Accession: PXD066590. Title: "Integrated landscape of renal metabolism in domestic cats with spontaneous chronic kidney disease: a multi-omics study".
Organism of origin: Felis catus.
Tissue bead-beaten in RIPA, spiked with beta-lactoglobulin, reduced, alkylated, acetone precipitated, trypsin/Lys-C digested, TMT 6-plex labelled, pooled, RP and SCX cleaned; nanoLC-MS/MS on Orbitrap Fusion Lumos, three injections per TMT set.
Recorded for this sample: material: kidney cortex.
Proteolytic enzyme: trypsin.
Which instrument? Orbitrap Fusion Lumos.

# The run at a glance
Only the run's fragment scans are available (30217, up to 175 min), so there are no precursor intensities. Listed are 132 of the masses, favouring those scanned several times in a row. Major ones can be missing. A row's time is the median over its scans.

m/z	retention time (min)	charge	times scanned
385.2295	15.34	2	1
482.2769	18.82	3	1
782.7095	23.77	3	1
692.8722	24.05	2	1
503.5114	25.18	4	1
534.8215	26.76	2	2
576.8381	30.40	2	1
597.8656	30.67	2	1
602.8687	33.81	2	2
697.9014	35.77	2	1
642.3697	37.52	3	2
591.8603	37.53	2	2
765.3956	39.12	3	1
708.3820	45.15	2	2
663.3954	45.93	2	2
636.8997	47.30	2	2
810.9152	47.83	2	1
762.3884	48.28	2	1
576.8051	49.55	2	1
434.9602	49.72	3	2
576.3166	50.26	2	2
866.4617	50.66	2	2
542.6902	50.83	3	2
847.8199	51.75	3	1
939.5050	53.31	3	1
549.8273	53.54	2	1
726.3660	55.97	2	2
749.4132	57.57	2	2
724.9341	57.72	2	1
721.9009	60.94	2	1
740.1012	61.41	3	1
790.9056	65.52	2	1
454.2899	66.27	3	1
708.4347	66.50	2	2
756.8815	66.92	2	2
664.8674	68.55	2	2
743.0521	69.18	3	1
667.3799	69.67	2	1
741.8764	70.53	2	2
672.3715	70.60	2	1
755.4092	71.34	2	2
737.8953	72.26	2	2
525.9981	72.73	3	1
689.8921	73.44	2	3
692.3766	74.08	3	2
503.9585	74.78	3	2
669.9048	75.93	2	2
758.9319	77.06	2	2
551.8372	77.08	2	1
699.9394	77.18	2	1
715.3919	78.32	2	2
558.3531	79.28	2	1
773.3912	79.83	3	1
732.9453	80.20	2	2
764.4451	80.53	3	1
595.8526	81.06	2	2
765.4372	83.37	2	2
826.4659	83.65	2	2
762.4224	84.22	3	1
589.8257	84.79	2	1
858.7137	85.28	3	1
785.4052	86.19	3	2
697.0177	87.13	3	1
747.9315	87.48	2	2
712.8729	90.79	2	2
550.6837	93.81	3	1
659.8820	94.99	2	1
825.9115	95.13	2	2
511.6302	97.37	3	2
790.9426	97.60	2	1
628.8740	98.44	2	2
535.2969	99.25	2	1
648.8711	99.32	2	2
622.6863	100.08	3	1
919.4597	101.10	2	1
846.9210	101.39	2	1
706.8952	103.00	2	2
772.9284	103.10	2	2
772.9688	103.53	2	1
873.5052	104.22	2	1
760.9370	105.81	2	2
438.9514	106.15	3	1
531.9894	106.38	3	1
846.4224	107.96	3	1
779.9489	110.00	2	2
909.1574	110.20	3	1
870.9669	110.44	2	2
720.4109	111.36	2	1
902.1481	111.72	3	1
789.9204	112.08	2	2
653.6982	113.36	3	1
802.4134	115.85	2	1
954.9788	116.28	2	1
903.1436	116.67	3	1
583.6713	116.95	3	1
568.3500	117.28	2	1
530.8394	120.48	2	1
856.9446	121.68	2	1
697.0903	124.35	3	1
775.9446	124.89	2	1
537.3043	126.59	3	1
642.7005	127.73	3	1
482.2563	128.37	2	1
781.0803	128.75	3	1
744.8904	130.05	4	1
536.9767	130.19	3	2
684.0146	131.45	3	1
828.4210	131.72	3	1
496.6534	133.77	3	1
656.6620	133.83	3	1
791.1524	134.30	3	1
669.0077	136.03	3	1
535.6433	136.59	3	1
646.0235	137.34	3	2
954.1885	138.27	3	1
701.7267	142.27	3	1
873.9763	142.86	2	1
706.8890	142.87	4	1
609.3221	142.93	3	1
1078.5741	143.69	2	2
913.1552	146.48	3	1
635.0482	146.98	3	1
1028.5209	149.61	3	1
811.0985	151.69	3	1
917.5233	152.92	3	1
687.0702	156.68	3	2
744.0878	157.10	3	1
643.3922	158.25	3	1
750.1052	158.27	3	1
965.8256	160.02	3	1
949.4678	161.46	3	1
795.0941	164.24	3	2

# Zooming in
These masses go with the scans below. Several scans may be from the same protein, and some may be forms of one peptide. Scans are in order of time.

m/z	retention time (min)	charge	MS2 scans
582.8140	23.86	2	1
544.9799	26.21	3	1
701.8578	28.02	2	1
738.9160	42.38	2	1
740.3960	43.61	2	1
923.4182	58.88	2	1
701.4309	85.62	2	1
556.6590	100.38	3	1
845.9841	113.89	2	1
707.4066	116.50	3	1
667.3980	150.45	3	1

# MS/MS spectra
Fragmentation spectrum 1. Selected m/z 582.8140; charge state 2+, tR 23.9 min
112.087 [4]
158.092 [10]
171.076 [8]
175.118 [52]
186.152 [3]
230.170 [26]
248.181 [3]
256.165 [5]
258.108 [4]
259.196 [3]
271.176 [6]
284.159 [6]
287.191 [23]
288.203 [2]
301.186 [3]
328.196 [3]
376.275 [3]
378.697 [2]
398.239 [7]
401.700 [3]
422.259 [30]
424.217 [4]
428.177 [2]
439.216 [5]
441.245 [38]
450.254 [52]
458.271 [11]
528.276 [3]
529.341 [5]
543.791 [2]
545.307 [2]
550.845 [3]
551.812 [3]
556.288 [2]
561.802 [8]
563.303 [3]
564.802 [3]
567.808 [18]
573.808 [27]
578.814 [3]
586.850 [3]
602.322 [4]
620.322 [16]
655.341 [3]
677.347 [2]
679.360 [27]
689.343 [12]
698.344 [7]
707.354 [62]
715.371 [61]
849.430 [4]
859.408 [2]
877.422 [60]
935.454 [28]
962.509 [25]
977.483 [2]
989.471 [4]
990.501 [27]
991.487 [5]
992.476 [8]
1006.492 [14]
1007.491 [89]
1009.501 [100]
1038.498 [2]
Candidates, best first: {"(+229.16)-GYP(+15.99)GSP(+15.99)GLR": "moderate"}
Source protein: Collagen IV NC1 domain-containing protein (COL4A1, A0ABI7WFR4), if the peptide is right
Fragment ions: Imm-R-NH3 = 112.087, y1-NH3 = 158.092, P(+15.99)G internal = 171.076, y1 = 175.118, intact tag = 230.170, P(+15.99)GS internal = 258.108, a1 = 259.196, y2-NH3 = 271.176, P(+15.99)GL internal = 284.159, b1 = 287.191, y2 = 288.203, y3-NH3 = 328.196, a2 = 422.259, P(+15.99)GSP(+15.99)G internal = 428.177, y4-NH3 = 441.245, b2 = 450.254, y4 = 458.271, y5-NH3 = 528.276, y5 = 545.307, b3 = 563.303, precursor-H2O^2 = 573.808, y6 = 602.322, b4 = 620.322, a5 = 679.360, b5-H2O = 689.343, y7-NH3 = 698.344, b5 = 707.354, y7 = 715.371, a7 = 849.430, b7-H2O = 859.408, b7 = 877.422, a8 = 962.509, b8 = 990.501

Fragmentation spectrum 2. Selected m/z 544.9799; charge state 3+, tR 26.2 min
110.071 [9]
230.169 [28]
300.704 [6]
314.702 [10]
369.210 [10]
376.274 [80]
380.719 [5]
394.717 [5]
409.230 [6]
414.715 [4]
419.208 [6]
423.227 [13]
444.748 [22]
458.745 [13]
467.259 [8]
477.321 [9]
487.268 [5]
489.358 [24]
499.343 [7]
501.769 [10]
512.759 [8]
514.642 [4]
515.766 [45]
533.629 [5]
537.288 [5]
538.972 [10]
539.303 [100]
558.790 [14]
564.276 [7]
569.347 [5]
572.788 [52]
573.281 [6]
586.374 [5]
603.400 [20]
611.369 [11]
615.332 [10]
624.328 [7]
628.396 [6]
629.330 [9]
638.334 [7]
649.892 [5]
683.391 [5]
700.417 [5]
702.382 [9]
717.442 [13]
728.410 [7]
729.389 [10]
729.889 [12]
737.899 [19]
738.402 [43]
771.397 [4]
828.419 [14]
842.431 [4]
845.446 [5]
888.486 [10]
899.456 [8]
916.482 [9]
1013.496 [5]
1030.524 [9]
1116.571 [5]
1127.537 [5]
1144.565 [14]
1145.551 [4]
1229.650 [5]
Candidates, best first: {"(+229.16)-RLEC(+57.02)GANNIK(+229.16)": "very strong"}
Source protein: Uromodulin (UMOD, A0ABI7Z939)
Fragment ions: intact tag = 230.169, b3^2 = 314.702, y1 = 376.274, b4^2 = 394.717, b5-NH3^2 = 414.715, b5^2 = 423.227, b6^2 = 458.745, y2 = 489.358, b7^2 = 515.766, precursor-H2O^3 = 538.972, precursor-NH3^3 = 539.303, y8-H2O^2 = 558.790, b8-NH3^2 = 564.276, b8^2 = 572.788, y3-NH3 = 586.374, y3 = 603.400, b3-NH3 = 611.369, y9-H2O^2 = 615.332, y9^2 = 624.328, b3 = 628.396, b9^2 = 629.330, y4-NH3 = 700.417, y4 = 717.442, b4-NH3 = 771.397, b5-NH3 = 828.419, b5 = 845.446, a6 = 888.486, b6-NH3 = 899.456, b6 = 916.482, b7-NH3 = 1013.496, b7 = 1030.524, y8-H2O = 1116.571, b8-NH3 = 1127.537, b8 = 1144.565, y9-H2O = 1229.650

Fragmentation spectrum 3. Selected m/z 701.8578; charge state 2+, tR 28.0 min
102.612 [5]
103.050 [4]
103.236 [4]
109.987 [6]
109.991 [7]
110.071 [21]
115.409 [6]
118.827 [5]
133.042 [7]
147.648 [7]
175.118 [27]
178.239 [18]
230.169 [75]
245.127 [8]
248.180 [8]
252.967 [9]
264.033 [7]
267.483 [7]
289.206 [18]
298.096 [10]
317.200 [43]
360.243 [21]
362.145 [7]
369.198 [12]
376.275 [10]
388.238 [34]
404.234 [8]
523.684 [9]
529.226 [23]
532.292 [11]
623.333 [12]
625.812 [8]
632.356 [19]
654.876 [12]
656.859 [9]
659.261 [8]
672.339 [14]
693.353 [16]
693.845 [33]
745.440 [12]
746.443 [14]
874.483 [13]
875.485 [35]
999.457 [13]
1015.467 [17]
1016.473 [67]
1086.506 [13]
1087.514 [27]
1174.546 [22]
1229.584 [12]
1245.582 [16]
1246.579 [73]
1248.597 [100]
Candidates, best first: {"(+229.16)-SAPFIEC(+57.02)HGR": "very strong"}
Source protein: Collagen IV NC1 domain-containing protein (COL4A1, A0ABI7WFR4)
Fragment ions: Imm-H = 110.071, Imm-C(cam) = 133.042, y1 = 175.118, intact tag = 230.169, a1 = 289.206, b1 = 317.200, a2 = 360.243, y3 = 369.198, b2 = 388.238, y4 = 529.226, b4 = 632.356, b5 = 745.440, b6 = 874.483, y8 = 1015.467, y9 = 1086.506

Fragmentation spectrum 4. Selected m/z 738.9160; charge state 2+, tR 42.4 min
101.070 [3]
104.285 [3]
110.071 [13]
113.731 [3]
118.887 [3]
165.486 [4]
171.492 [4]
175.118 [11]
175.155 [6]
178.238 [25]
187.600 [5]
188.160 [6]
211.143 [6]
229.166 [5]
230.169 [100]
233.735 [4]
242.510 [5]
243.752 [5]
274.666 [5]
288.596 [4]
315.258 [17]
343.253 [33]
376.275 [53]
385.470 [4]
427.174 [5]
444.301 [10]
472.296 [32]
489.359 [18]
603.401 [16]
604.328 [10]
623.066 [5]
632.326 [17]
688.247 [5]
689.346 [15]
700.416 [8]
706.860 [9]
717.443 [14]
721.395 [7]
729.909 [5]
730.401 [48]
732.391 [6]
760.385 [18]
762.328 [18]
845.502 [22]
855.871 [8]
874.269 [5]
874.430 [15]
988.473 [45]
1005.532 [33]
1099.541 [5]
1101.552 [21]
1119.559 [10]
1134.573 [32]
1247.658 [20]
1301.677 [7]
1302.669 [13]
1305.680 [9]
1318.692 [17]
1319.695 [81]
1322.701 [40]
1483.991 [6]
Relative to scan 2, this peptide measures about 156.10 Da lighter. The peaks in common include scan 2's y1, y2, y3 and y4. Moved by the same mass: that scan's b3 to 472.296 (b2 here), b5 to 689.346 (b4 here), b6 to 760.385 (b5 here), b7 to 874.430 (b6 here), b8 to 988.473 (b7 here).
Candidates, best first: {"(+229.16)-LEC(+57.02)GANNIK(+229.16)": "very strong"}
Source protein: Uromodulin (UMOD, A0ABI7Z939)
Fragment ions: intact tag = 230.169, a1 = 315.258, b1 = 343.253, y1 = 376.275, a2 = 444.301, b2 = 472.296, y2 = 489.359, y3 = 603.401, a3 = 604.328, b3 = 632.326, b4 = 689.346, y4-NH3 = 700.416, y4 = 717.443, precursor-H2O^2 = 729.909, precursor-NH3^2 = 730.401, a5 = 732.391, b5 = 760.385, y6 = 845.502, b6 = 874.430, b7 = 988.473, y7 = 1005.532, b8 = 1101.552, y8 = 1134.573

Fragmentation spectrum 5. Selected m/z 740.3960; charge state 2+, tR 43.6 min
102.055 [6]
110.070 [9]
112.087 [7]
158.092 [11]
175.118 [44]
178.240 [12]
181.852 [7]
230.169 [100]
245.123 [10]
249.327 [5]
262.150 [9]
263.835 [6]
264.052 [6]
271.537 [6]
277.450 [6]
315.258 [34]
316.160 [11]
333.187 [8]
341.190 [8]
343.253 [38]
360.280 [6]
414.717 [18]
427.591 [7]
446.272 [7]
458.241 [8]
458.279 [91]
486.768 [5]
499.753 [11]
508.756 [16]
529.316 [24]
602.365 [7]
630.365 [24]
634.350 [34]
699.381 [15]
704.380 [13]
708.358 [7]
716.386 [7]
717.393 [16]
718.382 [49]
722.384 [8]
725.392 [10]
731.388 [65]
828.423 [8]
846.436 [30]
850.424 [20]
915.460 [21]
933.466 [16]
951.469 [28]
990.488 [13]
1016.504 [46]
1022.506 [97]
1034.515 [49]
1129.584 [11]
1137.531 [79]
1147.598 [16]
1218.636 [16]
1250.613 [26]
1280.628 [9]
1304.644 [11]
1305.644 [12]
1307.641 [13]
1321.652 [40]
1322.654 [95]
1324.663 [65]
Candidates, best first: {"(+229.16)-IDATSESTLASR": "very strong"}
Source protein: Protein disulfide-isomerase (PDIA4, A0ABI8A4T8)
Fragment ions: Imm-E = 102.055, Imm-R-NH3 = 112.087, y1-NH3 = 158.092, y1 = 175.118, intact tag = 230.169, y2-NH3 = 245.123, y2 = 262.150, a1 = 315.258, y3-NH3 = 316.160, y3 = 333.187, b1 = 343.253, y4 = 446.272, b2 = 458.279, b3 = 529.316, a4 = 602.365, b4 = 630.365, y6 = 634.350, b5-H2O = 699.381, b5 = 717.393, precursor-H2O^2 = 731.388, b6-H2O = 828.423, b6 = 846.436, y8 = 850.424, b7-H2O = 915.460, b7 = 933.466, y9 = 951.469, b8-H2O = 1016.504, y10 = 1022.506, b8 = 1034.515, b9-H2O = 1129.584, y11 = 1137.531, b9 = 1147.598, b10 = 1218.636

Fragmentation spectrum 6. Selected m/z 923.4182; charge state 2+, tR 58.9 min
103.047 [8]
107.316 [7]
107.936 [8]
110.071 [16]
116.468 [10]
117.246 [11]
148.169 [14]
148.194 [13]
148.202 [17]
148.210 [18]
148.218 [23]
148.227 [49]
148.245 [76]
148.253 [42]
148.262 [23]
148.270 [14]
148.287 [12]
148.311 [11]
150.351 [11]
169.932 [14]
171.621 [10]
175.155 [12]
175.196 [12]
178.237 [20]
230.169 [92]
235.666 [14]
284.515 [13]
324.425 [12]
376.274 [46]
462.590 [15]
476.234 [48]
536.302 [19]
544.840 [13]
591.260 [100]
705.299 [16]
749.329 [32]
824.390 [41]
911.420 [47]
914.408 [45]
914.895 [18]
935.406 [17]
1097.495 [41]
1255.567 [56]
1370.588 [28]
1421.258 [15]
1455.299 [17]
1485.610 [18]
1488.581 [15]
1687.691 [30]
Candidates, best first: {"(+229.16)-MDDGTWSC(+57.02)QC(+57.02)K(+229.16)": "very strong"}
Source protein: Uromodulin (UMOD, A0ABI7Z939)
Fragment ions: intact tag = 230.169, y1 = 376.274, b2 = 476.234, y2 = 536.302, b3 = 591.260, b5 = 749.329, y4 = 824.390, y5 = 911.420, precursor-H2O^2 = 914.408, precursor-NH3^2 = 914.895, b6 = 935.406, y6 = 1097.495, y8 = 1255.567, y9 = 1370.588, y10 = 1485.610

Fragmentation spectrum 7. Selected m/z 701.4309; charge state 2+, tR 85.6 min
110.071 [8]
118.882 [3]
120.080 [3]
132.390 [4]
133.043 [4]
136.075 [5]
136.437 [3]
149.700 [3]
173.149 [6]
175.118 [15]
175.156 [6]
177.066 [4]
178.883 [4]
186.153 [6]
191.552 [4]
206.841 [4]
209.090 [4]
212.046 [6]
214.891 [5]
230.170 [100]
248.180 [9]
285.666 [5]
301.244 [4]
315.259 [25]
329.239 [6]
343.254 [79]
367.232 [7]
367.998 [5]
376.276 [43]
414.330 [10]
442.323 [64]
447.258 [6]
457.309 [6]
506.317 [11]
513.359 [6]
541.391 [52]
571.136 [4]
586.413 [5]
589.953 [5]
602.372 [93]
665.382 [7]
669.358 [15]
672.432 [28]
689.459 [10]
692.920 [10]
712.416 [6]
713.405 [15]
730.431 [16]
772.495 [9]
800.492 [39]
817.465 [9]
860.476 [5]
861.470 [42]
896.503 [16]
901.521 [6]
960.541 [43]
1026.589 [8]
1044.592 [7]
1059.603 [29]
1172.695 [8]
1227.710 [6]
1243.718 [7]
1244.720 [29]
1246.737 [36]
Candidates, best first: {"(+229.16)-LVVMQPEK(+229.16)": "very strong"}
Source protein: Protein disulfide-isomerase (PDIA4, A0ABI8A4T8)
Fragment ions: intact tag = 230.170, a1 = 315.259, b1 = 343.254, y1 = 376.276, a2 = 414.330, b2 = 442.323, b3 = 541.391, y3 = 602.372, b4 = 672.432, precursor-NH3^2 = 692.920, y4-H2O = 712.416, y4-NH3 = 713.405, y4 = 730.431, a5 = 772.495, b5 = 800.492, y5 = 861.470, y6 = 960.541, b7 = 1026.589, y7 = 1059.603

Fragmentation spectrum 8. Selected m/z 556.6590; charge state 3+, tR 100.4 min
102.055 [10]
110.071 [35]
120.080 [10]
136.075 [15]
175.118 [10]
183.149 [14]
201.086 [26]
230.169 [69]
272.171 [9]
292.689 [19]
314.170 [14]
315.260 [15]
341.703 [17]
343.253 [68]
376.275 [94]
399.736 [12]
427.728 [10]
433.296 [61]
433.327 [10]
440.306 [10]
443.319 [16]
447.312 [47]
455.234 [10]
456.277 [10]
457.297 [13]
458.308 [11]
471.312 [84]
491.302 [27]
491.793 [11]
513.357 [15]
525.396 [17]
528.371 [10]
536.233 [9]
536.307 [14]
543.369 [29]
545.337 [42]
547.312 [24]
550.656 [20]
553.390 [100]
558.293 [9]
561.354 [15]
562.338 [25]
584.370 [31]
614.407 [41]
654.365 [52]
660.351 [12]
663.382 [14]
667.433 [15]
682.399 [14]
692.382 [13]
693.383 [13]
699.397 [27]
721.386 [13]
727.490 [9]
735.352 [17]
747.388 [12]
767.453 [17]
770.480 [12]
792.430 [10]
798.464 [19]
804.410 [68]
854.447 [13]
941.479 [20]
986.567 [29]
Candidates, best first: {"(+229.16)-LPLPPEETEGK(+229.16)": "very strong"}
Source protein: Cadherin domain-containing protein (CDH16, A0ABI7W4K3)
Fragment ions: Imm-E = 102.055, intact tag = 230.169, a1 = 315.260, b1 = 343.253, y1 = 376.275, y2 = 433.296, b2 = 440.306, a3 = 525.396, precursor-H2O^3 = 550.656, b3 = 553.390, y8^2 = 558.293, y3 = 562.338, y4 = 663.382, y5 = 792.430

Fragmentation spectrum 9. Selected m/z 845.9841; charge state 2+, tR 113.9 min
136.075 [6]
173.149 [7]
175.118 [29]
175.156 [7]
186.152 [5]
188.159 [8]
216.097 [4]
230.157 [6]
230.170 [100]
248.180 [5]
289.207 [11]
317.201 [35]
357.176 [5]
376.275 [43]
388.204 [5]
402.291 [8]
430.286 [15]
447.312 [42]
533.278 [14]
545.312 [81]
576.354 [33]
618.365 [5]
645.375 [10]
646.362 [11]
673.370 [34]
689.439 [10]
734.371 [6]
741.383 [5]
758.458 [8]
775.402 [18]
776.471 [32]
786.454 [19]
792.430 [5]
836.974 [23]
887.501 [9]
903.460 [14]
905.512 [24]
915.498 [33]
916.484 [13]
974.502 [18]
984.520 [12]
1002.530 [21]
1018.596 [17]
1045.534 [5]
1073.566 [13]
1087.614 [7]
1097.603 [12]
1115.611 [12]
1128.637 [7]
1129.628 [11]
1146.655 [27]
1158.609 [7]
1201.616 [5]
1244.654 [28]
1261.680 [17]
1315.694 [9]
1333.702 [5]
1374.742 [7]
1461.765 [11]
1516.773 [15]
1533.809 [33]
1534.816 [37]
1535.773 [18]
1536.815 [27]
Candidates, best first: {"(+229.16)-SLDQLESIEAK(+229.16)": "very strong"}
Source protein: Transporter (SLC6A19, A0ABI7VQ51)
Fragment ions: intact tag = 230.170, a1 = 289.207, b1 = 317.201, LDQ internal = 357.176, y1 = 376.275, a2 = 402.291, b2 = 430.286, y2 = 447.312, b3 = 545.312, y3 = 576.354, a4 = 645.375, b4 = 673.370, y4 = 689.439, y5-H2O = 758.458, y5 = 776.471, b5 = 786.454, precursor-H2O^2 = 836.974, y6-H2O = 887.501, y6 = 905.512, b6 = 915.498, b7-H2O = 984.520, b7 = 1002.530, y7 = 1018.596, a8 = 1087.614, b8-H2O = 1097.603, b8 = 1115.611, y8-H2O = 1128.637, y8-NH3 = 1129.628, y8 = 1146.655, b9 = 1244.654, y9 = 1261.680, b10 = 1315.694

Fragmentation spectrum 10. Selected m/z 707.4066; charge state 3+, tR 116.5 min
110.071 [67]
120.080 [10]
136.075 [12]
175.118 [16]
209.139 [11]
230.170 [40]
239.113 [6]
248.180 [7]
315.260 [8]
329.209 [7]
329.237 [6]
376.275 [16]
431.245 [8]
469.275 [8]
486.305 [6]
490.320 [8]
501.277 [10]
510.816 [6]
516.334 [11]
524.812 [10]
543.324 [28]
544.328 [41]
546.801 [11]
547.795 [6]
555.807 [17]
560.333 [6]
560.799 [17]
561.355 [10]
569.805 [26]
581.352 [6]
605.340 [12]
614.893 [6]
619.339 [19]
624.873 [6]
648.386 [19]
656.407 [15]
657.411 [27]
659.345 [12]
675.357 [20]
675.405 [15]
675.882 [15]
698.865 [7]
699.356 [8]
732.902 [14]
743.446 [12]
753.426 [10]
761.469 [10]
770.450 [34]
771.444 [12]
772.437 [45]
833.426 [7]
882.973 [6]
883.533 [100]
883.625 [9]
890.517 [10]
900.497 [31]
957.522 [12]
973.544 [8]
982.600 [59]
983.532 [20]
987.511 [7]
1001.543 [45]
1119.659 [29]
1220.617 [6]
Candidates, best first: {"(+229.16)-SGGIIDQTHVLNLGPITR": "very strong"}
Source protein: Uromodulin (UMOD, A0ABI7Z939)
Fragment ions: Imm-H = 110.071, y1 = 175.118, intact tag = 230.170, TH internal = 239.113, b3 = 431.245, y4-NH3 = 469.275, y4 = 486.305, a4 = 516.334, y5 = 543.324, b4 = 544.328, y10^2 = 560.333, b9-H2O^2 = 560.799, b9^2 = 569.805, b10^2 = 619.339, y6 = 656.407, b5 = 657.411, b11^2 = 675.882, b12^2 = 732.902, y7-NH3 = 753.426, y7 = 770.450, b6 = 772.437, y8 = 883.533, b7 = 900.497, b17^2 = 973.544, y9 = 982.600, b8-H2O = 983.532, b8 = 1001.543, y10 = 1119.659

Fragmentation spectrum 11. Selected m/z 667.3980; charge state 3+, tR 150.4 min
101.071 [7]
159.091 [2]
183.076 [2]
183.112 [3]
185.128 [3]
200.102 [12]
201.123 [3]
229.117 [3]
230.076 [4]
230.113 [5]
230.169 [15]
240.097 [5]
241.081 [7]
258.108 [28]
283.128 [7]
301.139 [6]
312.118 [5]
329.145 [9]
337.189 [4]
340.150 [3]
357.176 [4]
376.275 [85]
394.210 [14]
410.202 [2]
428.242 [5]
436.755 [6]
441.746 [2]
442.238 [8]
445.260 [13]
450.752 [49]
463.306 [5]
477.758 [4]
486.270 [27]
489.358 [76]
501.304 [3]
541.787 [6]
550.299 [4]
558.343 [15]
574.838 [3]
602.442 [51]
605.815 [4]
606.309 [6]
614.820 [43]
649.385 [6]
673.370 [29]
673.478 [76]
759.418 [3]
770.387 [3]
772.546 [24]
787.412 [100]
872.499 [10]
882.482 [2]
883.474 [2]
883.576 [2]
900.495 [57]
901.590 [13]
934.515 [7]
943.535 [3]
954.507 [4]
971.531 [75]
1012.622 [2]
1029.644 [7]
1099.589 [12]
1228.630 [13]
Candidates, best first: {"(+229.16)-SQLDNLAQEVALLK(+229.16)": "very strong"}
Source protein: C-type lectin domain family 3 member B (CLEC3B, A0ABI8ARZ4)
Fragment ions: Imm-Q = 101.071, LA internal = 185.128, AQ internal = 200.102, LD-CO internal = 201.123, LD internal = 229.117, DN internal = 230.076, QE-CO internal = 230.113, intact tag = 230.169, QE-H2O internal = 240.097, QE internal = 258.108, AQE internal = 329.145, QLD internal = 357.176, y1 = 376.275, b2 = 445.260, y2 = 489.358, b3 = 558.343, y3 = 602.442, b4 = 673.370, y4 = 673.478, a5 = 759.418, b5-NH3 = 770.387, y5 = 772.546, b5 = 787.412, a6 = 872.499, b6-H2O = 882.482, b6-NH3 = 883.474, y6-H2O = 883.576, b6 = 900.495, y6 = 901.590, a7 = 943.535, b7-NH3 = 954.507, b7 = 971.531, y7-NH3 = 1012.622, y7 = 1029.644, b8 = 1099.589, b9 = 1228.630

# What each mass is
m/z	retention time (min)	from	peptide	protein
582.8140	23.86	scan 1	(+229.16)-GYP(+15.99)GSP(+15.99)GLR (uncertain)	COL4A1, if the peptide is right
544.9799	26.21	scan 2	(+229.16)-RLEC(+57.02)GANNIK(+229.16)	UMOD
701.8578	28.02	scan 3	(+229.16)-SAPFIEC(+57.02)HGR	COL4A1
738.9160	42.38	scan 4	(+229.16)-LEC(+57.02)GANNIK(+229.16)	UMOD
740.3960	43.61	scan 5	(+229.16)-IDATSESTLASR	PDIA4
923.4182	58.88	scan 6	(+229.16)-MDDGTWSC(+57.02)QC(+57.02)K(+229.16)	UMOD
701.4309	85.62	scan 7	(+229.16)-LVVMQPEK(+229.16)	PDIA4
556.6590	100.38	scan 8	(+229.16)-LPLPPEETEGK(+229.16)	CDH16
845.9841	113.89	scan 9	(+229.16)-SLDQLESIEAK(+229.16)	SLC6A19
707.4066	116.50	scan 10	(+229.16)-SGGIIDQTHVLNLGPITR	UMOD
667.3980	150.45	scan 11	(+229.16)-SQLDNLAQEVALLK(+229.16)	CLEC3B

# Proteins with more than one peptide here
- Scans 2, 4, 6 and 10: 4 peptides of Uromodulin (UMOD, A0ABI7Z939). These scans cover residues 309-319, 333-342 and 590-607 of its 642 residues.
- Scans 5 and 7: 2 peptides of Protein disulfide-isomerase (PDIA4, A0ABI8A4T8). These scans cover residues 270-281 and 505-512 of its 795 residues.